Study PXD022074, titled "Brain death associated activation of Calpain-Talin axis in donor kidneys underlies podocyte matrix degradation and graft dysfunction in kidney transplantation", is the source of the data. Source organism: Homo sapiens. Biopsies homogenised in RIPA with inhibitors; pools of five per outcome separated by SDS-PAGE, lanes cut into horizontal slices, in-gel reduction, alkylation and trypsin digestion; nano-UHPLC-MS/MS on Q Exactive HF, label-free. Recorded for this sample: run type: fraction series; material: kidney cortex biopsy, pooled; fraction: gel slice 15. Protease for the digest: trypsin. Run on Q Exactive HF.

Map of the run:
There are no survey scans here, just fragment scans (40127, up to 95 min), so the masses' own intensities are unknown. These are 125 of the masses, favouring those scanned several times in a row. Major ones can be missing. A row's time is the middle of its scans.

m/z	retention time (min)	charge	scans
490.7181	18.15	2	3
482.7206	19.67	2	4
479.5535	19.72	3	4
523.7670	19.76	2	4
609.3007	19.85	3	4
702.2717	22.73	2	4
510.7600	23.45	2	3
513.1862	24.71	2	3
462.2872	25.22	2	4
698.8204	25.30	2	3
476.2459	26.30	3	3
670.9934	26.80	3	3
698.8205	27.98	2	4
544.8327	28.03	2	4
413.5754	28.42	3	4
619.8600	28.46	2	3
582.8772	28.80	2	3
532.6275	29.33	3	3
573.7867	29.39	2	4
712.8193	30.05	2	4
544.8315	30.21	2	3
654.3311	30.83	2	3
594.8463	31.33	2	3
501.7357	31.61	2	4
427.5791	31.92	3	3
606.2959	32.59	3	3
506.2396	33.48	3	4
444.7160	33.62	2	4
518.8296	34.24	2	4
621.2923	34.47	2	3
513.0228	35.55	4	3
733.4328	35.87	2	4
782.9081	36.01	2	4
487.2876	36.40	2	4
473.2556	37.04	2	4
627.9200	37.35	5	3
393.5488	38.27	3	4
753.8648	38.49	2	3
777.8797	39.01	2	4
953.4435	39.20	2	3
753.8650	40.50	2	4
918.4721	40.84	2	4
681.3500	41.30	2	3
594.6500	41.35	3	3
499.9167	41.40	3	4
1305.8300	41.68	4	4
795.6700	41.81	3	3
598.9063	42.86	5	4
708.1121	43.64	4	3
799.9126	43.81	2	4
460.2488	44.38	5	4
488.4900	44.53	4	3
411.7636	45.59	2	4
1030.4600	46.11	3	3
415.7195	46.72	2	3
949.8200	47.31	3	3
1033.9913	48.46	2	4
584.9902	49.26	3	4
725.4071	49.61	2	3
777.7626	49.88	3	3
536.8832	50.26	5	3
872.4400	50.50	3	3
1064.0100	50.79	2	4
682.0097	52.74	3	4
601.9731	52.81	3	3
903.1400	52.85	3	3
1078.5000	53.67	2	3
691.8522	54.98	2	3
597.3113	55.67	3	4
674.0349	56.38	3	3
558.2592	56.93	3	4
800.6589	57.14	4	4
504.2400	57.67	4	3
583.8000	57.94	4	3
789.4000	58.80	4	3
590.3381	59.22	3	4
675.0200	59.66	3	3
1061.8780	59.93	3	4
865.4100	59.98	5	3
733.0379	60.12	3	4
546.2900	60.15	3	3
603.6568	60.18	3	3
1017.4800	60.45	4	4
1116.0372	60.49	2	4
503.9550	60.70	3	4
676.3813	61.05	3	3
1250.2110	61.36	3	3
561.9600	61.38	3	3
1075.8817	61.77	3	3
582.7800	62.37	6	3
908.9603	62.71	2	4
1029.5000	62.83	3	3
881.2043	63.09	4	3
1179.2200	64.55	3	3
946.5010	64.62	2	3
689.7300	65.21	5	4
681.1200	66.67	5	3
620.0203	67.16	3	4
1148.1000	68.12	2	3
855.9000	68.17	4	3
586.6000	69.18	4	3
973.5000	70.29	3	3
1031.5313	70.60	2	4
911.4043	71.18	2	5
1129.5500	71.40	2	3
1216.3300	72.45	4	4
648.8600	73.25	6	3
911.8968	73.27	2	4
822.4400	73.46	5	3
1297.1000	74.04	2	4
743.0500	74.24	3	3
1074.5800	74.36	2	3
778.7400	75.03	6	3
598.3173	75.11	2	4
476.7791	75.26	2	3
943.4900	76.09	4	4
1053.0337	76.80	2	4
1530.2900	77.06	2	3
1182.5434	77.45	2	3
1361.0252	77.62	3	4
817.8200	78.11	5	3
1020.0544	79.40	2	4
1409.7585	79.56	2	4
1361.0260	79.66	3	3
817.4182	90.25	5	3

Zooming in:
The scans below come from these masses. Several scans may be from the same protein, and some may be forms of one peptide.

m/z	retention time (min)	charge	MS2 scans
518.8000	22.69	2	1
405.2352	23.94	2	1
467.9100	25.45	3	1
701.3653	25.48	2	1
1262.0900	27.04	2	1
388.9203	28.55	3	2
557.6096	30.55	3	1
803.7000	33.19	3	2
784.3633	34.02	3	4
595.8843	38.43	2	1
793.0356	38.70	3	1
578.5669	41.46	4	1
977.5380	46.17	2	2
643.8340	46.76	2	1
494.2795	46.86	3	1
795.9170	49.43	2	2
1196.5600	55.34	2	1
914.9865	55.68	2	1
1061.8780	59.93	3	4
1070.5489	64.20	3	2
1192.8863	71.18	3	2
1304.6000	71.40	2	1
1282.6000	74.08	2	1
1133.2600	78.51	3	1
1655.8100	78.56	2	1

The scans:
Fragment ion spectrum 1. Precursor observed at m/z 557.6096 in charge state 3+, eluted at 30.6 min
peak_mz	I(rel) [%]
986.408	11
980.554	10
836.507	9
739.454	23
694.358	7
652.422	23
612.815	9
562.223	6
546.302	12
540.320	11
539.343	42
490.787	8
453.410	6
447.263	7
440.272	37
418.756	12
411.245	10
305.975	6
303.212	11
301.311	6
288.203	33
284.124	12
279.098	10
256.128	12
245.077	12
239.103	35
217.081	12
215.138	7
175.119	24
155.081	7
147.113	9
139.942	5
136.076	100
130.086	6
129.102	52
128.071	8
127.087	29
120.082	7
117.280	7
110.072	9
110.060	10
Fragment assignments:
| m/z | ion |
|---|---|
| 147.113 | y1 +K |
| 303.212 | y2 +R |
| 440.272 | y3 +H |
| 539.343 | y4 +V |
| 652.422 | y5 +I |
| 739.454 | y6 +S |
| 836.507 | y7 +P |
| 418.756 | y7 2+ |
| 447.263 | y8 2+ +G |
| 980.554 | y9 +S |
| 490.787 | y9 2+ |
| 612.815 | y11 2+ +DE |
| 694.358 | y12 2+ +Y |
| 155.081 | b1 +[+26.0157]-Q |
| 284.124 | b2 +E |
| 562.223 | b4 +YD |
| 129.102 | y1-H2O |
| 130.086 | y1-NH3 |
| 546.302 | y10-H2O 2+ |
| 127.087 | a1 |
| 256.128 | a2 |
| 217.081 | ES internal |
| 245.077 | DE internal |
| 279.098 | YD internal |
| 110.072 | imm. H |
| 136.076 | imm. Y |
Leading candidate: [+26.0157]-QEYDESGPSIVHRK
Certainty: probable, 90%

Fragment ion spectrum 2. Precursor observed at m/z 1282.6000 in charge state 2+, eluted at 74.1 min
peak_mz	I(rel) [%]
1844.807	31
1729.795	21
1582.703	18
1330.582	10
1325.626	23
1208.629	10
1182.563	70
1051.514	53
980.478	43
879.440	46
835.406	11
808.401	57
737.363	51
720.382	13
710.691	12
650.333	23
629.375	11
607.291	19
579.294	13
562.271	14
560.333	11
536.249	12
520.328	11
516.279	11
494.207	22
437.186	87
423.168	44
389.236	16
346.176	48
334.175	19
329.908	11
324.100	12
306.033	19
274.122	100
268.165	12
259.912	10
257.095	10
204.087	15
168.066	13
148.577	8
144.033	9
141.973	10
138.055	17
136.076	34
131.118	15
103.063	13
Fragment assignments:
| m/z | ion |
|---|---|
| 389.236 | y3 +LEK |
| 650.333 | y6 +SSS |
| 737.363 | y7 +S |
| 808.401 | y8 +A |
| 879.440 | y9 +A |
| 980.478 | y10 +T |
| 1051.514 | y11 +A |
| 1182.563 | y12 +M |
| 1325.626 | y13 +E[+14.0157] |
| 1582.703 | y15 +EQ |
| 1729.795 | y16 +F |
| 1844.807 | y17 +D |
| 274.122 | b2 +LC[+57.0215] |
| 437.186 | b3 +Y |
| 536.249 | b4 +V |
| 607.291 | b5 +A |
| 720.382 | b6 +L |
| 835.406 | b7 +D |
| 579.294 | a5 |
| 324.100 | C[+57.0215]Y internal |
| 334.175 | YVA internal |
| 423.168 | C[+57.0215]YV internal |
| 494.207 | C[+57.0215]YVA internal |
| 136.076 | imm. Y |
Leading candidate: LC[+57.0215]YVALDFEQE[+14.0157]MATAASSSSLEK
Certainty: probable, 85%
Not ruled out: another sequence or form - unlikely, 15%

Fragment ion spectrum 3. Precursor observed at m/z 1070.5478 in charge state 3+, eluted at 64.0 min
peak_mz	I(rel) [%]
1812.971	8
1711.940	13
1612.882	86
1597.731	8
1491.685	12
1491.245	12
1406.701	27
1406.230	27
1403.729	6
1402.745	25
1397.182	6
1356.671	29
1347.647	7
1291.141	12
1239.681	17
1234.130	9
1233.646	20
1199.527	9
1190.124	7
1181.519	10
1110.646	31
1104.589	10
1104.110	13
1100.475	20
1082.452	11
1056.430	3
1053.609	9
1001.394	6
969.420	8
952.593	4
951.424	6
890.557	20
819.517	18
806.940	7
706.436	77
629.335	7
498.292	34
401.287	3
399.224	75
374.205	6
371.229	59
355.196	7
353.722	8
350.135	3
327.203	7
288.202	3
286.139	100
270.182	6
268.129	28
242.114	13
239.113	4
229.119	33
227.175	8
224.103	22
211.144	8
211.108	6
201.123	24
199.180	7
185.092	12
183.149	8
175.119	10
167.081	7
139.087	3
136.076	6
Fragment assignments:
| m/z | ion |
|---|---|
| 175.119 | y1 +R |
| 288.202 | y2 +L |
| 401.287 | y3 +I |
| 706.436 | y6 +PHA |
| 353.722 | y6 2+ |
| 819.517 | y7 +L |
| 890.557 | y8 +A |
| 1053.609 | y9 +Y |
| 1110.646 | y10 +G |
| 1239.681 | y11 +E |
| 1402.745 | y12 +Y |
| 1612.882 | y14 +PI |
| 806.940 | y14 2+ |
| 1711.940 | y15 +V |
| 1812.971 | y16 +T |
| 1104.110 | y20 2+ |
| 1190.124 | y22 2+ +GD |
| 1233.646 | y23 2+ +S |
| 1291.141 | y24 2+ +D |
| 1356.671 | y25 2+ +M |
| 1406.230 | y26 2+ +V |
| 1491.245 | y28 2+ +GI |
| 229.119 | b2 +[+26.0157]-TT |
| 286.139 | b3 +G |
| 399.224 | b4 +I |
| 498.292 | b5 +V |
| 629.335 | b6 +M |
| 1597.731 | b16 |
| 1397.182 | y26-H2O 2+ |
| 211.108 | b2-H2O |
| 268.129 | b3-H2O |
| 201.123 | a2 |
| 371.229 | a4 |
| 183.149 | PI-CO internal |
| 199.180 | IL-CO internal |
| 211.144 | PI internal |
| 227.175 | IL internal |
| 239.113 | TH internal |
| 270.182 | GIV internal |
| 350.135 | YEG internal |
| 374.205 | PIY internal |
| 136.076 | imm. Y |
Leading candidate: [+26.0157]-TTGIVMDSGDGVTHTVPIYEGYALPHAILR
Certainty: probable, 90%

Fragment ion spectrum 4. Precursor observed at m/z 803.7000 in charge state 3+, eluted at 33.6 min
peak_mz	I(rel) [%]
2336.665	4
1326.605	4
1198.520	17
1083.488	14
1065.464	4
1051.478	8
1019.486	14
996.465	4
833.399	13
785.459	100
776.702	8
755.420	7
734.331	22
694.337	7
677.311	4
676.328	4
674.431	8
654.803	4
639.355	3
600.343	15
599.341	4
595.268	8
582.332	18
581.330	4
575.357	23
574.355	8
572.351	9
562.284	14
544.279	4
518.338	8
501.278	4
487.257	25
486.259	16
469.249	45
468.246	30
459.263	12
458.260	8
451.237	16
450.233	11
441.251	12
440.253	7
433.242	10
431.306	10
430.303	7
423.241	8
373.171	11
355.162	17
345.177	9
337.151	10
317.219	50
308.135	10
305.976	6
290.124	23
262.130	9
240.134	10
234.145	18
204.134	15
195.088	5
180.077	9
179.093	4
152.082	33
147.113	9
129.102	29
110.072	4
Fragment assignments:
| m/z | ion |
|---|---|
| 147.113 | y1 +K |
| 234.145 | y2 +S |
| 433.242 | y4 +AQ |
| 562.284 | y5 +E |
| 677.311 | y6 +D |
| 734.331 | y7 +G |
| 833.399 | y8 +V |
| 996.465 | y9 +Y |
| 1198.520 | y11 +DS |
| 1051.478 | y20 2+ |
| 180.077 | b1 +[+42.0106]-H |
| 308.135 | b2 +Q |
| 595.268 | b5 +GVM |
| 694.337 | b6 +V |
| 1326.605 | b12 |
| 129.102 | y1-H2O |
| 345.177 | y3-NH3 |
| 544.279 | y5-H2O |
| 1019.486 | y20-CH4SO 2+ |
| 290.124 | b2-H2O |
| 676.328 | b6-H2O |
| 1065.464 | b10-H2O |
| 654.803 | b12-H2O 2+ |
| 152.082 | a1 |
| 110.072 | imm. H |
Leading candidate: [+42.0106]-HQGVMVGM[+15.9949]GQKDSYVGDEAQSK
Certainty: probable, 90%

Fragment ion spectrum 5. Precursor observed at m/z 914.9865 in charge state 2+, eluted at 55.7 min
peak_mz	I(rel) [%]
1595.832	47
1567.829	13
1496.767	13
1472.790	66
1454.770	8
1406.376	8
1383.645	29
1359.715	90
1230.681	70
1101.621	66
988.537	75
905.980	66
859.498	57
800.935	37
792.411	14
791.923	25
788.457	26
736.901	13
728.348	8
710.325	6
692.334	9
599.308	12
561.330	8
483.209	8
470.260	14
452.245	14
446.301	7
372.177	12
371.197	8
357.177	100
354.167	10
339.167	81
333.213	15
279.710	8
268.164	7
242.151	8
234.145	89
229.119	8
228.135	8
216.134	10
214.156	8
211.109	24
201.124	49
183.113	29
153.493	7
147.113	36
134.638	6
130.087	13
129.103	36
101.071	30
Fragment assignments:
| m/z | ion |
|---|---|
| 147.113 | y1 +K |
| 234.145 | y2 +S |
| 333.213 | y3 +V |
| 446.301 | y4 +L |
| 561.330 | y5 +D |
| 788.457 | y7 +AR |
| 859.498 | y8 +A |
| 988.537 | y9 +E |
| 1101.621 | y10 +L |
| 1230.681 | y11 +E |
| 1359.715 | y12 +E |
| 1472.790 | y13 +L |
| 736.901 | y13 2+ |
| 800.935 | y14 2+ +Q |
| 229.119 | b2 +EV |
| 357.177 | b3 +Q |
| 470.260 | b4 +L |
| 599.308 | b5 +E |
| 728.348 | b6 +E |
| 692.334 | b12 2+ |
| 1496.767 | b13 +L |
| 1595.832 | b14 +V |
| 129.103 | y1-H2O |
| 130.087 | y1-NH3 |
| 216.134 | y2-H2O |
| 1454.770 | y13-H2O |
| 791.923 | y14-H2O 2+ |
| 792.411 | y14-NH3 2+ |
| 211.109 | b2-H2O |
| 339.167 | b3-H2O |
| 452.245 | b4-H2O |
| 710.325 | b6-H2O |
| 201.124 | a2 |
| 1567.829 | a14 |
| 905.980 | p-H2O 2+ |
| 214.156 | QL-CO internal |
| 228.135 | VQ internal |
| 242.151 | QL internal |
| 354.167 | LEE-H2O internal |
| 372.177 | LEE internal |
| 101.071 | imm. Q |
Leading candidate: EVQLEELEAARDLVSK
Certainty: confident, 99%

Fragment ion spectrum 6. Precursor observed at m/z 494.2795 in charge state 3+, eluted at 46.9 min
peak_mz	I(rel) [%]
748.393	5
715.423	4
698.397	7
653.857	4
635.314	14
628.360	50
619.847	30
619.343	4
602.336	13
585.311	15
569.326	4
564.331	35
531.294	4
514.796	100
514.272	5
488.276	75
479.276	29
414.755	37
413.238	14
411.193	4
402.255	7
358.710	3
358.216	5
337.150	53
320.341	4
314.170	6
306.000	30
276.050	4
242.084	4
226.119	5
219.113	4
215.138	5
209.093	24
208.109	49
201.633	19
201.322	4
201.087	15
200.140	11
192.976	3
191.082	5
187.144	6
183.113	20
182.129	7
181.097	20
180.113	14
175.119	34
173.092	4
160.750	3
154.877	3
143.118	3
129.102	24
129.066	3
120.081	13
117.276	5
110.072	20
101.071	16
Fragment assignments:
| m/z | ion |
|---|---|
| 175.119 | y1 +R |
| 402.255 | y3 +AR |
| 201.633 | y3 2+ |
| 531.294 | y4 +E |
| 602.336 | y5 +A |
| 715.423 | y6 +L |
| 358.216 | y6 2+ |
| 414.755 | y7 2+ +L |
| 479.276 | y8 2+ +E |
| 514.796 | y9 2+ +A |
| 564.331 | y10 2+ +V |
| 628.360 | y11 2+ +Q |
| 226.119 | b2 +QP |
| 653.857 | b12 2+ |
| 514.272 | y4-NH3 |
| 585.311 | y5-NH3 |
| 698.397 | y6-NH3 |
| 619.847 | y11-NH3 2+ |
| 208.109 | b2-H2O |
| 209.093 | b2-NH3 |
| 337.150 | b3-NH3 |
| 635.314 | b6-H2O |
| 748.393 | b7-H2O |
| 101.071 | a1 |
| 488.276 | p-H2O 3+ |
| 173.092 | AE-CO internal |
| 201.087 | AE internal |
| 314.170 | AEL internal |
| 413.238 | VAEL internal |
Leading candidate: QPQVAELLAEARR
Certainty: confident, 99%

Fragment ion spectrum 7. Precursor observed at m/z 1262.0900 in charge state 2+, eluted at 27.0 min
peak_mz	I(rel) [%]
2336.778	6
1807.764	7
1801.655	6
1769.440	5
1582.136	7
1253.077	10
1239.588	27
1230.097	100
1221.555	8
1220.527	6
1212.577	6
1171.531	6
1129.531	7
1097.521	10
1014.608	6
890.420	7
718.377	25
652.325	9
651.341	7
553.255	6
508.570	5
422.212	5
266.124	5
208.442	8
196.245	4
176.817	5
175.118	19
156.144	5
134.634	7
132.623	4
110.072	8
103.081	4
Fragment assignments:
| m/z | ion |
|---|---|
| 175.118 | y1 +R |
| 718.377 | y6 |
| 890.420 | y8 +GD |
| 1239.588 | y11 +SYV |
| 1129.531 | y21 2+ |
| 266.124 | b2 +HQ |
| 422.212 | b4 +GV |
| 553.255 | b5 +M |
| 652.325 | b6 +V |
| 1097.521 | y21-CH4SO 2+ |
| 1253.077 | p-H2O 2+ |
| 110.072 | imm. H |
Leading candidate: HQGVMVGM[+15.9949]GQKDSYVGDEAQSKR
Certainty: probable, 90%

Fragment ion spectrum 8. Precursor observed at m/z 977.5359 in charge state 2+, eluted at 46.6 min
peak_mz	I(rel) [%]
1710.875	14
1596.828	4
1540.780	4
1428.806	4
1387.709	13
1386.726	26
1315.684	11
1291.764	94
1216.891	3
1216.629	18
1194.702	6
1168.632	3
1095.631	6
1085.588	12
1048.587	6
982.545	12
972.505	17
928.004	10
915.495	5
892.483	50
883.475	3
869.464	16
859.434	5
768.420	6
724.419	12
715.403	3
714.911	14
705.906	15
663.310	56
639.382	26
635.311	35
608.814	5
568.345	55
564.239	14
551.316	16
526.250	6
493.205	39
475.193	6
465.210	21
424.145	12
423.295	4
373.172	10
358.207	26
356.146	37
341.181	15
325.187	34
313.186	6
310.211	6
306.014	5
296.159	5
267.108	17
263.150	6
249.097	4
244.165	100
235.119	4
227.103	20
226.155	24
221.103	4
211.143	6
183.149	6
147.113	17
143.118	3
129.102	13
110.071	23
Fragment assignments:
| m/z | ion |
|---|---|
| 147.113 | y1 +K |
| 244.165 | y2 +P |
| 358.207 | y3 +N |
| 568.345 | y5 +PL |
| 639.382 | y6 +A |
| 768.420 | y7 +E |
| 869.464 | y8 +T |
| 982.545 | y9 +L |
| 1095.631 | y10 +L |
| 1194.702 | y11 +V |
| 1291.764 | y12 +P |
| 1428.806 | y13 +H |
| 714.911 | y13 2+ |
| 892.483 | y16 2+ +PEE |
| 928.004 | y17 2+ +A |
| 526.250 | b5 |
| 663.310 | b6 +H |
| 859.434 | b8 +PV |
| 972.505 | b9 +L |
| 1085.588 | b10 +L |
| 1315.684 | b12 +TE |
| 1386.726 | b13 +A |
| 1710.875 | b16 +PLN |
| 129.102 | y1-H2O |
| 226.155 | y2-H2O |
| 341.181 | y3-NH3 |
| 551.316 | y5-NH3 |
| 705.906 | y13-H2O 2+ |
| 883.475 | y16-H2O 2+ |
| 1168.632 | b11-H2O |
| 143.118 | a2 |
| 635.311 | a6 |
| 183.149 | PL-CO internal |
| 211.143 | PL internal |
| 227.103 | PE internal |
| 235.119 | HP internal |
| 249.097 | EH-H2O internal |
| 267.108 | EH internal |
| 310.211 | PVL internal |
| 325.187 | PLN internal |
| 356.146 | PEE internal |
| 423.295 | PVLL internal |
| 493.205 | PEEH internal |
| 110.071 | imm. H |
Leading candidate: VAPEEHPVLLTEAPLNPK
Certainty: confident, 99%

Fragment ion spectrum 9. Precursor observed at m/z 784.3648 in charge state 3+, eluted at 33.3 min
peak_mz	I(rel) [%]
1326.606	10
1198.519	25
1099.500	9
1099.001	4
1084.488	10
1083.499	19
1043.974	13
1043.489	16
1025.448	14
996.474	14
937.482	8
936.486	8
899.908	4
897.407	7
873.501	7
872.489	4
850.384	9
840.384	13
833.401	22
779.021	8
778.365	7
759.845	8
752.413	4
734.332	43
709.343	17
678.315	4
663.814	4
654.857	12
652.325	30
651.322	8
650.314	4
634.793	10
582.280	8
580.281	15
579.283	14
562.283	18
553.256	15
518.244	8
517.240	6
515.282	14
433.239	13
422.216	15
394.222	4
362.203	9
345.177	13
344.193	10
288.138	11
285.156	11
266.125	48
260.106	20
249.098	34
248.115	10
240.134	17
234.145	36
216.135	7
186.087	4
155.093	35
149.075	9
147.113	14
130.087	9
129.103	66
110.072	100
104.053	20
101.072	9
Compared with scan 4, the neutral mass is about 58.01 Da lighter. The peaks in common include that scan's y1, y2, y4, y5, y7, y8, y9 and y11.
Fragment assignments:
| m/z | ion |
|---|---|
| 147.113 | y1 +K |
| 234.145 | y2 +S |
| 362.203 | y3 +Q |
| 433.239 | y4 +A |
| 562.283 | y5 +E |
| 734.332 | y7 +GD |
| 833.401 | y8 +V |
| 996.474 | y9 +Y |
| 1083.499 | y10 +S |
| 1198.519 | y11 +D |
| 1326.606 | y12 +K |
| 663.814 | y12 2+ |
| 850.384 | y16 2+ |
| 899.908 | y17 2+ +V |
| 1043.489 | y20 2+ +GVM |
| 266.125 | b2 +HQ |
| 422.216 | b4 +GV |
| 553.256 | b5 +M |
| 652.325 | b6 +V |
| 709.343 | b7 +G |
| 840.384 | b8 +M |
| 897.407 | b9 +G |
| 634.793 | b12 2+ +QKD |
| 678.315 | b13 2+ +S |
| 759.845 | b14 2+ +Y |
| 129.103 | y1-H2O |
| 130.087 | y1-NH3 |
| 216.135 | y2-H2O |
| 344.193 | y3-H2O |
| 345.177 | y3-NH3 |
| 1099.001 | y21-NH3 2+ |
| 248.115 | b2-H2O |
| 249.098 | b2-NH3 |
| 394.222 | a4 |
| 778.365 | p-H2O 3+ |
| 186.087 | QG internal |
| 285.156 | QGV internal |
| 288.138 | GVM internal |
| 101.072 | imm. Q |
| 104.053 | imm. M |
| 110.072 | imm. H |
| 1099.500 | y21-NH3 2+ 13C |
Leading candidate: HQGVMVGMGQKDSYVGDEAQSK
Certainty: confident, 99%

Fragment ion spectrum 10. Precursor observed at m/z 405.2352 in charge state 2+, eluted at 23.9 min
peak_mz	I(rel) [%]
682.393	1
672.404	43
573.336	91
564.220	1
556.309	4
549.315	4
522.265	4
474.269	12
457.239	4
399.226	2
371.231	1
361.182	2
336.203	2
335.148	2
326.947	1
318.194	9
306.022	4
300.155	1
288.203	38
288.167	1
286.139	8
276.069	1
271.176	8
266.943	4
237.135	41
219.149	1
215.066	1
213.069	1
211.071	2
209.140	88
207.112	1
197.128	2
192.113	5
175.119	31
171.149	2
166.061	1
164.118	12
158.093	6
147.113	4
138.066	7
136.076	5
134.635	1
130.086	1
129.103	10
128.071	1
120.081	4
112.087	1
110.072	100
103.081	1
Fragment assignments:
| m/z | ion |
|---|---|
| 175.119 | y1 +R |
| 288.203 | y2 +I |
| 474.269 | y4 +GE |
| 573.336 | y5 +V |
| 672.404 | y6 +V |
| 237.135 | b2 +HV |
| 336.203 | b3 +V |
| 522.265 | b5 +GE |
| 158.093 | y1-NH3 |
| 271.176 | y2-NH3 |
| 457.239 | y4-NH3 |
| 556.309 | y5-NH3 |
| 318.194 | b3-H2O |
| 209.140 | a2 |
| 286.139 | VGE internal |
| 300.155 | GEI internal |
| 399.226 | VGEI internal |
| 110.072 | imm. H |
| 112.087 | imm. R-NH3 |
Leading candidate: HVVGEIR
Certainty: confident, 99%

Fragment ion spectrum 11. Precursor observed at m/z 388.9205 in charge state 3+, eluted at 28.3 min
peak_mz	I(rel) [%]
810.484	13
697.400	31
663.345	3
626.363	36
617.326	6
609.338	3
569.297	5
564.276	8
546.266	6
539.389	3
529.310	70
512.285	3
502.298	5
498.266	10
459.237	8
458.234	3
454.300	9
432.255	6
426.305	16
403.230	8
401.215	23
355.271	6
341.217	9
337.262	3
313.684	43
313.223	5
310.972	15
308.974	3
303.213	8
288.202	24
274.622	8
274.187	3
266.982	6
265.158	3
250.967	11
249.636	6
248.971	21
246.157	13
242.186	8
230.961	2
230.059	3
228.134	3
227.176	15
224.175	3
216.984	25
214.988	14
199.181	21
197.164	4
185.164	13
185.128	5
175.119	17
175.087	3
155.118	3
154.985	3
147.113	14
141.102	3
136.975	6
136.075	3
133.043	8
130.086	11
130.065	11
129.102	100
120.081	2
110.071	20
Fragment assignments:
| m/z | ion |
|---|---|
| 147.113 | y1 +K |
| 303.213 | y2 +R |
| 432.255 | y3 +E |
| 529.310 | y4 +P |
| 265.158 | y4 2+ |
| 626.363 | y5 +P |
| 313.684 | y5 2+ |
| 697.400 | y6 +A |
| 810.484 | y7 +I |
| 242.186 | b2 +IK |
| 355.271 | b3 +I |
| 539.389 | b5 +IA |
| 129.102 | y1-H2O |
| 130.086 | y1-NH3 |
| 512.285 | y4-NH3 |
| 609.338 | y5-NH3 |
| 224.175 | b2-H2O |
| 337.262 | b3-H2O |
| 426.305 | KIIA internal |
Leading candidate: IKIIAPPERK
Certainty: confident, 99%

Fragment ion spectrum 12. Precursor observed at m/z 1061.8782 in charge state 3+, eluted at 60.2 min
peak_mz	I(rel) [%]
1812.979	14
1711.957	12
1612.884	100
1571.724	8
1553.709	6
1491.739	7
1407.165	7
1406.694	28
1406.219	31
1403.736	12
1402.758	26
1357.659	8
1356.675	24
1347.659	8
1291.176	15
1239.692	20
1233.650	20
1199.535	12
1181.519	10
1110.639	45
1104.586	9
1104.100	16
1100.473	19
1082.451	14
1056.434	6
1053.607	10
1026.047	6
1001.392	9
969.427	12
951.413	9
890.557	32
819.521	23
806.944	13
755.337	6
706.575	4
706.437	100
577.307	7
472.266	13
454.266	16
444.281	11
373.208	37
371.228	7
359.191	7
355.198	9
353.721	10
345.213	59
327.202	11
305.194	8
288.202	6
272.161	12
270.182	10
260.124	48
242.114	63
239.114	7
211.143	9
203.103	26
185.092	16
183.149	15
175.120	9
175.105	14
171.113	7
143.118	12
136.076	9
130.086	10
Compared with scan 3, this peptide measures about 26.01 Da lighter. Shared peaks include that scan's y12, y14, y14 2+, y15, y16, y20 2+, y23 2+ and y26 2+. Moved by the same mass: scan 3's b3 to 260.124, b4 to 373.208, b16 to 1571.724.
Fragment assignments:
| m/z | ion |
|---|---|
| 175.120 | y1 +R |
| 288.202 | y2 +L |
| 305.194 | y5 2+ +HAI |
| 706.437 | y6 +P |
| 353.721 | y6 2+ |
| 819.521 | y7 +L |
| 890.557 | y8 +A |
| 1053.607 | y9 +Y |
| 1110.639 | y10 +G |
| 1239.692 | y11 +E |
| 1402.758 | y12 +Y |
| 1612.884 | y14 +PI |
| 806.944 | y14 2+ |
| 1711.957 | y15 +V |
| 1812.979 | y16 +T |
| 1026.047 | y18 2+ +TH |
| 1104.100 | y20 2+ +GV |
| 1233.650 | y23 2+ +SGD |
| 1291.176 | y24 2+ +D |
| 1406.219 | y26 2+ +VM |
| 203.103 | b2 +TT |
| 260.124 | b3 +G |
| 373.208 | b4 +I |
| 1571.724 | b16 |
| 1356.675 | b26 2+ |
| 345.213 | y6-NH3 2+ |
| 185.092 | b2-H2O |
| 242.114 | b3-H2O |
| 355.198 | b4-H2O |
| 454.266 | b5-H2O |
| 1553.709 | b16-H2O |
| 1347.659 | b26-H2O 2+ |
| 175.105 | a2 |
| 143.118 | GI-CO internal |
| 171.113 | GI internal |
| 183.149 | PI-CO internal |
| 211.143 | PI internal |
| 239.114 | TH internal |
| 270.182 | GIV internal |
| 272.161 | TGI internal |
| 371.228 | TGIV internal |
| 136.076 | imm. Y |
Leading candidate: TTGIVMDSGDGVTHTVPIYEGYALPHAILR
Certainty: confident, 99%

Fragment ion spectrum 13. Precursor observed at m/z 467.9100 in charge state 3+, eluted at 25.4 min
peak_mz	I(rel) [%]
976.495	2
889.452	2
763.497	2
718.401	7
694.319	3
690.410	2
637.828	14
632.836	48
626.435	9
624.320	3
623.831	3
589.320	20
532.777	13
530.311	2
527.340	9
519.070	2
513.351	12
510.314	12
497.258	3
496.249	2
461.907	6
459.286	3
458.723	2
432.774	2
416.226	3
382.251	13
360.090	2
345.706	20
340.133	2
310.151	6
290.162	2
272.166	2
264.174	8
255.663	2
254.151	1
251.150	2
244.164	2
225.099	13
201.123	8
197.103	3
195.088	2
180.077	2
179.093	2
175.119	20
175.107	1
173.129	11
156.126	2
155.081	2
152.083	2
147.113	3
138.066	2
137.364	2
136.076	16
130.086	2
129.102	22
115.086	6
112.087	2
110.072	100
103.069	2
Fragment assignments:
| m/z | ion |
|---|---|
| 175.119 | y1 +R |
| 527.340 | y4 +PVR |
| 264.174 | y4 2+ |
| 690.410 | y5 +Y |
| 345.706 | y5 2+ |
| 497.258 | y8 2+ +SSE |
| 532.777 | y9 2+ +A |
| 589.320 | y10 2+ +L |
| 632.836 | y11 2+ +S |
| 225.099 | b2 +HS |
| 496.249 | b5 +LAS |
| 510.314 | y4-NH3 |
| 255.663 | y4-NH3 2+ |
| 889.452 | y7-NH3 |
| 976.495 | y8-NH3 |
| 623.831 | y11-H2O 2+ |
| 624.320 | y11-NH3 2+ |
| 694.319 | b7-H2O |
| 197.103 | a2 |
| 461.907 | p-H2O 3+ |
| 173.129 | SL-CO internal |
| 201.123 | SL internal |
| 110.072 | imm. H |
| 112.087 | imm. R-NH3 |
| 136.076 | imm. Y |
Leading candidate: HSLASSEYPVRR
Certainty: probable, 90%

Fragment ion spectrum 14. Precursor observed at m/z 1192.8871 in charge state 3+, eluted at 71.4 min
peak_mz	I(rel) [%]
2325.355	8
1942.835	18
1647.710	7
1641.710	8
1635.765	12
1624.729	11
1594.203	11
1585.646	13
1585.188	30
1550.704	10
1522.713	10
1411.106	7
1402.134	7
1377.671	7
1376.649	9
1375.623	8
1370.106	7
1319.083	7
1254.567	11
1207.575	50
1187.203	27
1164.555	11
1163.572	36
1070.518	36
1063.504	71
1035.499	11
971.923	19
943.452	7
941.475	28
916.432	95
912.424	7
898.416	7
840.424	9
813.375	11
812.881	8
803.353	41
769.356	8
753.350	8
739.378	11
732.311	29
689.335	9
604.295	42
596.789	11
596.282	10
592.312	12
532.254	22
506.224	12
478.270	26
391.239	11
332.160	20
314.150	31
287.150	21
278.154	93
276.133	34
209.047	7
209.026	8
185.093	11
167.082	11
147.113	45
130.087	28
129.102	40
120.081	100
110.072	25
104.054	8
Fragment assignments:
| m/z | ion |
|---|---|
| 147.113 | y1 +K |
| 278.154 | y2 +M |
| 391.239 | y3 +I |
| 478.270 | y4 +S |
| 592.312 | y5 +N |
| 739.378 | y6 +F |
| 840.424 | y7 +T |
| 941.475 | y8 +T |
| 1070.518 | y9 +E |
| 1207.575 | y10 +H |
| 604.295 | y10 2+ |
| 1377.671 | y12 +GI |
| 689.335 | y12 2+ |
| 769.356 | y13 2+ +C[+57.0215] |
| 1624.729 | y14 +S |
| 812.881 | y14 2+ |
| 506.224 | b3 +[+42.0106]-FRC[+57.0215] |
| 732.311 | b5 +PE |
| 803.353 | b6 +A |
| 916.432 | b7 +L |
| 1063.504 | b8 +F |
| 532.254 | b8 2+ |
| 596.282 | b9 2+ +Q |
| 1375.623 | b11 +PS |
| 1522.713 | b12 +F |
| 912.424 | b15 2+ +LGM |
| 129.102 | y1-H2O |
| 130.087 | y1-NH3 |
| 898.416 | b7-H2O |
| 753.350 | b12-NH3 2+ |
| 1411.106 | b24-NH3 2+ |
| 1585.188 | b27-NH3 2+ |
| 1641.710 | b28-NH3 2+ |
| 1187.203 | p-NH3 3+ |
| 167.082 | PS-H2O internal |
| 185.093 | PS internal |
| 276.133 | FQ internal |
| 314.150 | PSF-H2O internal |
| 332.160 | PSF internal |
| 104.054 | imm. M |
| 110.072 | imm. H |
| 120.081 | imm. F |
| 596.789 | b9 2+ 13C |
Leading candidate: [+42.0106]-FRC[+57.0215]PEALFQPSFLGMESC[+57.0215]GIHETTFNSIMK
Certainty: probable, 85%
Not ruled out: another sequence or form - unlikely, 15%

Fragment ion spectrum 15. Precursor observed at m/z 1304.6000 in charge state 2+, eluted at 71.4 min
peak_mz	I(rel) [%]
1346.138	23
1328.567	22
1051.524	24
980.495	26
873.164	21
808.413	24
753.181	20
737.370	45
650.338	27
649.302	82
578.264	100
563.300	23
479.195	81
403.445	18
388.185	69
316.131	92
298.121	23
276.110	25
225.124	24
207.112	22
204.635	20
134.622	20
Fragment assignments:
| m/z | ion |
|---|---|
| 563.300 | y5 |
| 650.338 | y6 +S |
| 737.370 | y7 +S |
| 808.413 | y8 +A |
| 980.495 | y10 +TA |
| 1051.524 | y11 +A |
| 316.131 | b2 +[+42.0106]-LC[+57.0215] |
| 479.195 | b3 +Y |
| 578.264 | b4 +V |
| 649.302 | b5 +A |
| 298.121 | b2-H2O |
Leading candidate: [+42.0106]-LC[+57.0215]YVALDFEQEM[+15.9949]ATAASSSSLEK
Certainty: possible, 40%
Not ruled out: another sequence or form - possible, 60%

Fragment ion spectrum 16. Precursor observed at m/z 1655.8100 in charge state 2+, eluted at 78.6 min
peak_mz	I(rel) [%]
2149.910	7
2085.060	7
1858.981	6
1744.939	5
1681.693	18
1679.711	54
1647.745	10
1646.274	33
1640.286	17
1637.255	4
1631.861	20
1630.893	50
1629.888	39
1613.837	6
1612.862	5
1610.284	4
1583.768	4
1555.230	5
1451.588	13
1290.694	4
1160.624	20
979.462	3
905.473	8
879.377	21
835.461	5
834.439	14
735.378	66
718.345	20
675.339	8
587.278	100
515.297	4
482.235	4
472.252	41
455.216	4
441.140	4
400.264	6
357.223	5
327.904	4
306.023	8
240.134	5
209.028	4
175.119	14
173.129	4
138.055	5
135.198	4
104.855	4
Fragment assignments:
| m/z | ion |
|---|---|
| 175.119 | y1 +R |
| 482.235 | y4 +YGS |
| 735.378 | y7 +PGV |
| 834.439 | y8 +V |
| 905.473 | y9 +A |
| 1160.624 | y12 +AAL |
| 1629.888 | y16 |
| 1744.939 | y17 +D |
| 357.223 | b3 +SLR |
| 472.252 | b4 +D |
| 587.278 | b5 +D |
| 879.377 | b7 +YE |
| 1451.588 | b12 |
| 1679.711 | b14 +LD |
| 718.345 | y7-NH3 |
| 1612.862 | y16-NH3 |
| 173.129 | a2 |
| 1646.274 | p-NH3 2+ |
| 1630.893 | y16 13C |
Leading candidate: SLRDDYEVSC[+57.0215]PELDQLVEAALAVPGVYGSR as its M+2 isotope
Certainty: likely, 70%
Not ruled out: SLRDDYEVSC[+57.0215]PELDQ[+0.9840]LVEAALAVPGVYGSR as its M+1 isotope - unlikely, 20%

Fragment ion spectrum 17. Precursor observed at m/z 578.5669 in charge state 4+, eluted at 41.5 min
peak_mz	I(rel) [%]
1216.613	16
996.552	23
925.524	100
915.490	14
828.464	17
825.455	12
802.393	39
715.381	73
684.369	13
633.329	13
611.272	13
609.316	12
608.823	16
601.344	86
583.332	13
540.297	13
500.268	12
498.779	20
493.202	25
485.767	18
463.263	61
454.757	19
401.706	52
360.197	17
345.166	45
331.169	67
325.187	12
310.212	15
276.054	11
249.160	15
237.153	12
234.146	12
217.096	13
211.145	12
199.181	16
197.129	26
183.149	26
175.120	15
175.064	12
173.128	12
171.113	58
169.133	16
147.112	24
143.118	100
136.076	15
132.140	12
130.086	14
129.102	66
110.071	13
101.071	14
Fragment assignments:
| m/z | ion |
|---|---|
| 175.120 | y1 +R |
| 360.197 | y3 +AN |
| 601.344 | y5 +P[+15.9949]K |
| 715.381 | y6 +N |
| 828.464 | y7 +L |
| 925.524 | y8 +P |
| 463.263 | y8 2+ |
| 996.552 | y9 +A |
| 498.779 | y9 2+ |
| 171.113 | b2 +VA |
| 454.757 | y8-NH3 2+ |
| 143.118 | a2 |
| 169.133 | PV-CO internal |
| 183.149 | PL-CO internal |
| 197.129 | PV internal |
| 211.145 | PL internal |
| 310.212 | PVL internal |
| 325.187 | PLN internal |
| 493.202 | PEEH internal |
| 110.071 | imm. H |
Leading candidate: VAPEEHPVLLTEAPLNP[+15.9949]KANR
Certainty: possible, 40%
Not ruled out: another sequence or form - possible, 60%

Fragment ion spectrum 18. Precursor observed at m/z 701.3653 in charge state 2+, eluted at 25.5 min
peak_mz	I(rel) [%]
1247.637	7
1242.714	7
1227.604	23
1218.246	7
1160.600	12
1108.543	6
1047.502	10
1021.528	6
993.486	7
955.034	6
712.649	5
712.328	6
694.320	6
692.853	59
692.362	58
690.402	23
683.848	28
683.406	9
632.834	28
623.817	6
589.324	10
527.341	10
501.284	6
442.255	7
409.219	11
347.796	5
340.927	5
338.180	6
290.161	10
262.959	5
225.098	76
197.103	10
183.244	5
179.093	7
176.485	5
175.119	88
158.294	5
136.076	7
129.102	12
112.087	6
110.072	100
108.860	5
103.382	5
The same neutral mass as scan 13, in a different charge state and at about the same time. Recurring here: scan 13's b2, y1, y4, y5, y10 2+ and y11 2+.
Fragment assignments:
| m/z | ion |
|---|---|
| 175.119 | y1 +R |
| 527.341 | y4 +PVR |
| 690.402 | y5 +Y |
| 589.324 | y10 2+ |
| 632.834 | y11 2+ +S |
| 225.098 | b2 +HS |
| 338.180 | b3 +L |
| 409.219 | b4 +A |
| 712.328 | b7 +SSE |
| 1227.604 | b11 |
| 1047.502 | y9-NH3 |
| 1160.600 | y10-NH3 |
| 1247.637 | y11-NH3 |
| 694.320 | b7-H2O |
| 197.103 | a2 |
| 692.362 | p-H2O 2+ |
| 692.853 | p-NH3 2+ |
| 110.072 | imm. H |
| 112.087 | imm. R-NH3 |
| 136.076 | imm. Y |
Leading candidate: HSLASSEYPVRR
Certainty: confident, 99%

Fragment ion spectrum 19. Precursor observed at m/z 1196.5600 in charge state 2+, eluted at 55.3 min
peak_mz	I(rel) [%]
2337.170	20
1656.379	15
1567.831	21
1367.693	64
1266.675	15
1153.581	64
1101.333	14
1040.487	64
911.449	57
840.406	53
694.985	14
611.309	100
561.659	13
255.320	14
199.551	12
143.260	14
Fragment assignments:
| m/z | ion |
|---|---|
| 611.309 | y5 |
| 840.406 | y8 +SAA |
| 911.449 | y9 +A |
| 1040.487 | y10 +E |
| 1153.581 | y11 +L |
| 1266.675 | y12 +L |
| 1367.693 | y13 +T |
| 1567.831 | y15 +TV |
Leading candidate: MTGGGFGGC[+57.0215]TVTLLEASAAPHAMR
Certainty: probable, 90%

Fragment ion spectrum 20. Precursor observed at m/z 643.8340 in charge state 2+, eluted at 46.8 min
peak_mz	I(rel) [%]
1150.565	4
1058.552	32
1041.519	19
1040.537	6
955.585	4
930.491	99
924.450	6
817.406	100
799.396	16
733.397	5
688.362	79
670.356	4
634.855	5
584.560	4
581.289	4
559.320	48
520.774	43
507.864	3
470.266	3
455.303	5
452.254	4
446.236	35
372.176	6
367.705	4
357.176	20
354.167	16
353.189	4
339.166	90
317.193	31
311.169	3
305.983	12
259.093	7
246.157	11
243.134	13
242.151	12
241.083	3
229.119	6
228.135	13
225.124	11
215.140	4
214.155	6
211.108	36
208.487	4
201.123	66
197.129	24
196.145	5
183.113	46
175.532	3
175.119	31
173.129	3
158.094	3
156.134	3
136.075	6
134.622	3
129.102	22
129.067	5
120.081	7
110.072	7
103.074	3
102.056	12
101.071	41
Compared with scan 5, this peptide measures about 542.31 Da lighter. Shared peaks include that scan's b2, b3 and b4. Shifted by that mass: scan 5's y7 to 246.157 (y2 here), y8 to 317.193 (y3 here), y9 to 446.236 (y4 here), y10 to 559.320 (y5 here), y11 to 688.362 (y6 here).
Fragment assignments:
| m/z | ion |
|---|---|
| 175.119 | y1 +R |
| 246.157 | y2 +A |
| 317.193 | y3 +A |
| 446.236 | y4 +E |
| 559.320 | y5 +L |
| 688.362 | y6 +E |
| 817.406 | y7 +E |
| 930.491 | y8 +L |
| 1058.552 | y9 +Q |
| 229.119 | b2 +EV |
| 357.176 | b3 +Q |
| 470.266 | b4 +L |
| 1041.519 | b9 |
| 158.094 | y1-NH3 |
| 670.356 | y6-H2O |
| 799.396 | y7-H2O |
| 1040.537 | y9-H2O |
| 520.774 | y9-H2O 2+ |
| 211.108 | b2-H2O |
| 339.166 | b3-H2O |
| 452.254 | b4-H2O |
| 581.289 | b5-H2O |
| 102.056 | a1 |
| 201.123 | a2 |
| 214.155 | QL-CO internal |
| 215.140 | LE-CO internal |
| 225.124 | LE-H2O internal |
| 228.135 | VQ internal |
| 241.083 | EE-H2O internal |
| 242.151 | QL internal |
| 243.134 | LE internal |
| 259.093 | EE internal |
| 354.167 | LEE-H2O internal |
| 372.176 | LEE internal |
| 101.071 | imm. Q |
Leading candidate: EVQLEELEAAR
Certainty: confident, 99%

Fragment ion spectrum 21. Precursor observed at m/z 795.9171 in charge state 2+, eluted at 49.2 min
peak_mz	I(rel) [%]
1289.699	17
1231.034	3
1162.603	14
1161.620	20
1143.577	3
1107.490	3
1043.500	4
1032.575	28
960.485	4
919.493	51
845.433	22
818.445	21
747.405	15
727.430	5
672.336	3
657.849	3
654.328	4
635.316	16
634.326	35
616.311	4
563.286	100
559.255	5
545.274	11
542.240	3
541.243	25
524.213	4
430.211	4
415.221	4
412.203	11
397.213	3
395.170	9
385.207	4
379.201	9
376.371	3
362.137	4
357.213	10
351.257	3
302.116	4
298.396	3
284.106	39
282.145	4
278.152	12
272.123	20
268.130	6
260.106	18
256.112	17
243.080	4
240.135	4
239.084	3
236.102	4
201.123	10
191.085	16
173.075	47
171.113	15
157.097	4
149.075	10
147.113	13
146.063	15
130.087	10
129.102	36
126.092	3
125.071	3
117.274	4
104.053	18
Fragment assignments:
| m/z | ion |
|---|---|
| 147.113 | y1 +K |
| 278.152 | y2 +M |
| 379.201 | y3 +T |
| 563.286 | y5 +PS |
| 634.326 | y6 +A |
| 747.405 | y7 +L |
| 818.445 | y8 +A |
| 919.493 | y9 +T |
| 1032.575 | y10 +I |
| 1161.620 | y11 +E |
| 1289.699 | y12 +K |
| 302.116 | b2 +[+26.0157]-M[+15.9949]Q |
| 430.211 | b3 +K |
| 559.255 | b4 +E |
| 672.336 | b5 +I |
| 129.102 | y1-H2O |
| 130.087 | y1-NH3 |
| 545.274 | y5-H2O |
| 616.311 | y6-H2O |
| 284.106 | b2-H2O |
| 412.203 | b3-H2O |
| 541.243 | b4-H2O |
| 654.328 | b5-H2O |
| 146.063 | a1 |
| 357.213 | TALA internal |
| 415.221 | EITA internal |
| 104.053 | imm. M |
Leading candidate: [+26.0157]-M[+15.9949]QKEITALAPSTMK
Certainty: probable, 85%
Not ruled out: another sequence or form - unlikely, 15%

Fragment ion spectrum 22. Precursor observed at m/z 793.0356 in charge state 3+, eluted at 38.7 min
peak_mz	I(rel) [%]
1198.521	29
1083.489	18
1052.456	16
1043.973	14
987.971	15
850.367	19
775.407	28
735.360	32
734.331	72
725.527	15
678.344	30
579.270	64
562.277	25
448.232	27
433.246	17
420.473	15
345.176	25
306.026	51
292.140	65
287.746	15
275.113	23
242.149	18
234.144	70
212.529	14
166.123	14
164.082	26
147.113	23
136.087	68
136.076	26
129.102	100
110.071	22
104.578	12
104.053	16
Relative to scan 9, this peptide measures about 26.01 Da heavier. Recurring here: that scan's y1, y2, y4, y5, y7, y10 and y11. Moved by the same mass: scan 9's b2 to 292.140, b4 to 448.232, b5 to 579.270, b6 to 678.344, b7 to 735.360.
Fragment assignments:
| m/z | ion |
|---|---|
| 147.113 | y1 +K |
| 234.144 | y2 +S |
| 433.246 | y4 +AQ |
| 562.277 | y5 +E |
| 734.331 | y7 +GD |
| 1083.489 | y10 +SYV |
| 1198.521 | y11 +D |
| 164.082 | b1 +[+26.0157]-H |
| 292.140 | b2 +Q |
| 448.232 | b4 +GV |
| 579.270 | b5 +M |
| 678.344 | b6 +V |
| 735.360 | b7 +G |
| 129.102 | y1-H2O |
| 345.176 | y3-NH3 |
| 275.113 | b2-NH3 |
| 136.087 | a1 |
| 104.053 | imm. M |
| 110.071 | imm. H |
| 136.076 | imm. Y |
Leading candidate: [+26.0157]-HQGVMVGMGQKDSYVGDEAQSK
Certainty: probable, 85%
Not ruled out: another sequence or form - unlikely, 15%

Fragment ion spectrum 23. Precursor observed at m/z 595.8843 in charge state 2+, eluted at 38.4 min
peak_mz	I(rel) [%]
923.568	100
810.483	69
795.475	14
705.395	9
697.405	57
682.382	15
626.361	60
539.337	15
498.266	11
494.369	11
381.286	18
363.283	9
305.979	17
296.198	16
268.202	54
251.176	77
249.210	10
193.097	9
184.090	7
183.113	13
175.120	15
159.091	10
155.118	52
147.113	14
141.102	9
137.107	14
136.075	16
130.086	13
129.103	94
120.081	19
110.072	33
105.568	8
Compared with scan 11, the neutral mass is about 26.01 Da heavier. The peaks in common include scan 11's y1, y5, y6 and y7. Shifted by that mass: scan 11's b2 to 268.202, b3 to 381.286.
Fragment assignments:
| m/z | ion |
|---|---|
| 147.113 | y1 +K |
| 626.361 | y5 |
| 697.405 | y6 +A |
| 810.483 | y7 +I |
| 923.568 | y8 +I |
| 268.202 | b2 +[+26.0157]-IK |
| 381.286 | b3 +I |
| 494.369 | b4 +I |
| 129.103 | y1-H2O |
| 130.086 | y1-NH3 |
| 251.176 | b2-NH3 |
Leading candidate: [+26.0157]-IKIIAPPERK
Certainty: possible, 60%
Not ruled out: another sequence or form - possible, 40%

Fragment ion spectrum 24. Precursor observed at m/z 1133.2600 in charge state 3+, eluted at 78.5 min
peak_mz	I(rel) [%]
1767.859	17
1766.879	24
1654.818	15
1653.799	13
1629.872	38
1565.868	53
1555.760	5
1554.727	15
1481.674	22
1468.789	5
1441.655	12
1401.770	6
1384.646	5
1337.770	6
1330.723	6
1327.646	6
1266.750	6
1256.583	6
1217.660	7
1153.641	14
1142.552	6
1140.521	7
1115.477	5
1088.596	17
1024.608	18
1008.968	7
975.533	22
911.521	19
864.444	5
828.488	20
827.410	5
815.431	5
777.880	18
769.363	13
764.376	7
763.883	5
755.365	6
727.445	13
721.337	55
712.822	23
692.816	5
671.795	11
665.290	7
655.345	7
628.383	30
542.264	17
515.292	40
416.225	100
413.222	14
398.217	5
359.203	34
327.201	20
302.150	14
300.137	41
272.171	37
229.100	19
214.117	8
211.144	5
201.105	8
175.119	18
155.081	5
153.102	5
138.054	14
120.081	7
Fragment assignments:
| m/z | ion |
|---|---|
| 175.119 | y1 +R |
| 272.171 | y2 +P |
| 359.203 | y3 +S |
| 416.225 | y4 +G |
| 515.292 | y5 +V |
| 628.383 | y6 +L |
| 727.445 | y7 +V |
| 828.488 | y8 +T |
| 975.533 | y9 +M[+15.9949] |
| 1088.596 | y10 +L |
| 1217.660 | y11 +E |
| 1330.723 | y12 +L |
| 1401.770 | y13 +A |
| 1629.872 | y15 +PM |
| 815.431 | y15 2+ |
| 214.117 | b2 +VN |
| 327.201 | b3 +L |
| 864.444 | b8 |
| 1142.552 | b10 +DY |
| 1256.583 | b11 +N |
| 1384.646 | b12 +Q |
| 692.816 | b12 2+ |
| 1441.655 | b13 +G |
| 721.337 | b13 2+ |
| 1554.727 | b14 +L |
| 777.880 | b14 2+ |
| 1653.799 | b15 +V |
| 827.410 | b15 2+ |
| 1766.879 | b16 +L |
| 398.217 | y4-H2O |
| 911.521 | y9-CH4SO |
| 1024.608 | y10-CH4SO |
| 1337.770 | y13-CH4SO |
| 1565.868 | y15-CH4SO |
| 712.822 | b13-NH3 2+ |
| 769.363 | b14-NH3 2+ |
| 201.105 | PM-CO internal |
| 211.144 | LP internal |
| 229.100 | PM internal |
| 300.137 | PMA internal |
| 413.222 | LPMA internal |
| 542.264 | PMALE internal |
| 655.345 | PMALEL internal |
Leading candidate: VNLIGEHTDYNQGLVLPMALELM[+15.9949]TVLVGSPR as its M+2 isotope
Certainty: confident, 99%

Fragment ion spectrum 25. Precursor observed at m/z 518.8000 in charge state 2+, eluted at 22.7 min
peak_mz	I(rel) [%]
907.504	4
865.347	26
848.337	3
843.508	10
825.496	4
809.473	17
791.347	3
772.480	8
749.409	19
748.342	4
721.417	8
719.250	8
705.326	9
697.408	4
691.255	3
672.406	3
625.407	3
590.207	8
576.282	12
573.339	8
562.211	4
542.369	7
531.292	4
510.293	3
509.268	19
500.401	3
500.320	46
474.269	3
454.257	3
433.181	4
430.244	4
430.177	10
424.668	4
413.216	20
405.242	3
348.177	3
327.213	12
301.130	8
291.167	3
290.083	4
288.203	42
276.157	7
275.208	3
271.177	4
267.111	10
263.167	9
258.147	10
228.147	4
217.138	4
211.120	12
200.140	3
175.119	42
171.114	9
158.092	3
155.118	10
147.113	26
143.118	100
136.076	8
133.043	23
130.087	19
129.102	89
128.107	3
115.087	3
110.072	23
Compared with scan 10, this peptide measures about 227.13 Da heavier. The peaks in common include scan 10's y1, y2, y4, y5 and y6. Shifted by that mass: that scan's b5 to 749.409 (b7 here).
Fragment assignments:
| m/z | ion |
|---|---|
| 175.119 | y1 +R |
| 288.203 | y2 +I |
| 474.269 | y4 +GE |
| 573.339 | y5 +V |
| 672.406 | y6 +V |
| 809.473 | y7 +H |
| 405.242 | y7 2+ |
| 228.147 | b2 +AR |
| 749.409 | b7 |
| 158.092 | y1-NH3 |
| 271.177 | y2-NH3 |
| 211.120 | b2-NH3 |
| 348.177 | b3-NH3 |
| 721.417 | a7 |
| 510.293 | p-NH3 2+ |
| 110.072 | imm. H |
Leading candidate: ARHVVGEIR
Certainty: probable, 90%

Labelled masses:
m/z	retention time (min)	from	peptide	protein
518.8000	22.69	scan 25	ARHVVGEIR	GALK1
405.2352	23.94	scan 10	HVVGEIR	GALK1
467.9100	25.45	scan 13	HSLASSEYPVRR	GALK1
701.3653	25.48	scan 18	HSLASSEYPVRR	GALK1
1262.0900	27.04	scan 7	HQGVMVGM[+15.9949]GQKDSYVGDEAQSKR	ACTB (or a close relative)
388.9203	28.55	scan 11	IKIIAPPERK	ACTB (or a close relative)
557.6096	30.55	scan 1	[+26.0157]-QEYDESGPSIVHRK	ACTB (or a close relative)
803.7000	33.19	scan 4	[+42.0106]-HQGVMVGM[+15.9949]GQKDSYVGDEAQSK	ACTB (or a close relative)
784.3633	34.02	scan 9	HQGVMVGMGQKDSYVGDEAQSK	ACTB (or a close relative)
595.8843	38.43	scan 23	[+26.0157]-IKIIAPPERK (uncertain)	ACTB (or a close relative), if the peptide is right
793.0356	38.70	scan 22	[+26.0157]-HQGVMVGMGQKDSYVGDEAQSK	ACTB (or a close relative)
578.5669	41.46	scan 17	VAPEEHPVLLTEAPLNP[+15.9949]KANR (only a guess)	ACTB (or a close relative), if the peptide is right
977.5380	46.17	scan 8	VAPEEHPVLLTEAPLNPK	ACTB (or a close relative)
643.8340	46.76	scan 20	EVQLEELEAAR	GALK1
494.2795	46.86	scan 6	QPQVAELLAEARR	GALK1
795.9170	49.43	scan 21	[+26.0157]-M[+15.9949]QKEITALAPSTMK	ACTB (or a close relative)
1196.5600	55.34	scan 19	MTGGGFGGC[+57.0215]TVTLLEASAAPHAMR	GALK1
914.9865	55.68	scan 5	EVQLEELEAARDLVSK	GALK1
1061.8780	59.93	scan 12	TTGIVMDSGDGVTHTVPIYEGYALPHAILR	ACTB (or a close relative)
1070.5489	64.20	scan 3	[+26.0157]-TTGIVMDSGDGVTHTVPIYEGYALPHAILR	ACTB (or a close relative)
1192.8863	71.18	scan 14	[+42.0106]-FRC[+57.0215]PEALFQPSFLGMESC[+57.0215]GIHETTFNSIMK	ACTB (or a close relative)
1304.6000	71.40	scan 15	[+42.0106]-LC[+57.0215]YVALDFEQEM[+15.9949]ATAASSSSLEK (only a guess)	ACTB (or a close relative), if the peptide is right
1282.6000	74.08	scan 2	LC[+57.0215]YVALDFEQE[+14.0157]MATAASSSSLEK	ACTB (or a close relative)
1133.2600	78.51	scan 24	VNLIGEHTDYNQGLVLPMALELM[+15.9949]TVLVGSPR as its M+2 isotope	GALK1
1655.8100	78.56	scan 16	SLRDDYEVSC[+57.0215]PELDQLVEAALAVPGVYGSR as its M+2 isotope (uncertain)	GALK1

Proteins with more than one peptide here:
- Scans 1, 2, 3, 4, 7, 8, 9, 11, 12, 14, 21 and 22: 9 peptides of Actin, cytoplasmic 1 (ACTB, P60709). These scans cover residues 40-62, 96-113, 148-177, 216-238, 255-284, 313-336 and 360-373 of its 375 residues. Each could also come from a close relative. Scans 15, 17 and 23 may belong here too.
- Scans 5, 6, 10, 13, 16, 18, 19, 20, 24 and 25: 9 peptides of Galactokinase (GALK1, P51570). These scans cover residues 6-18, 38-68, 229-240, 257-272, 278-286 and 313-366 of its 392 residues.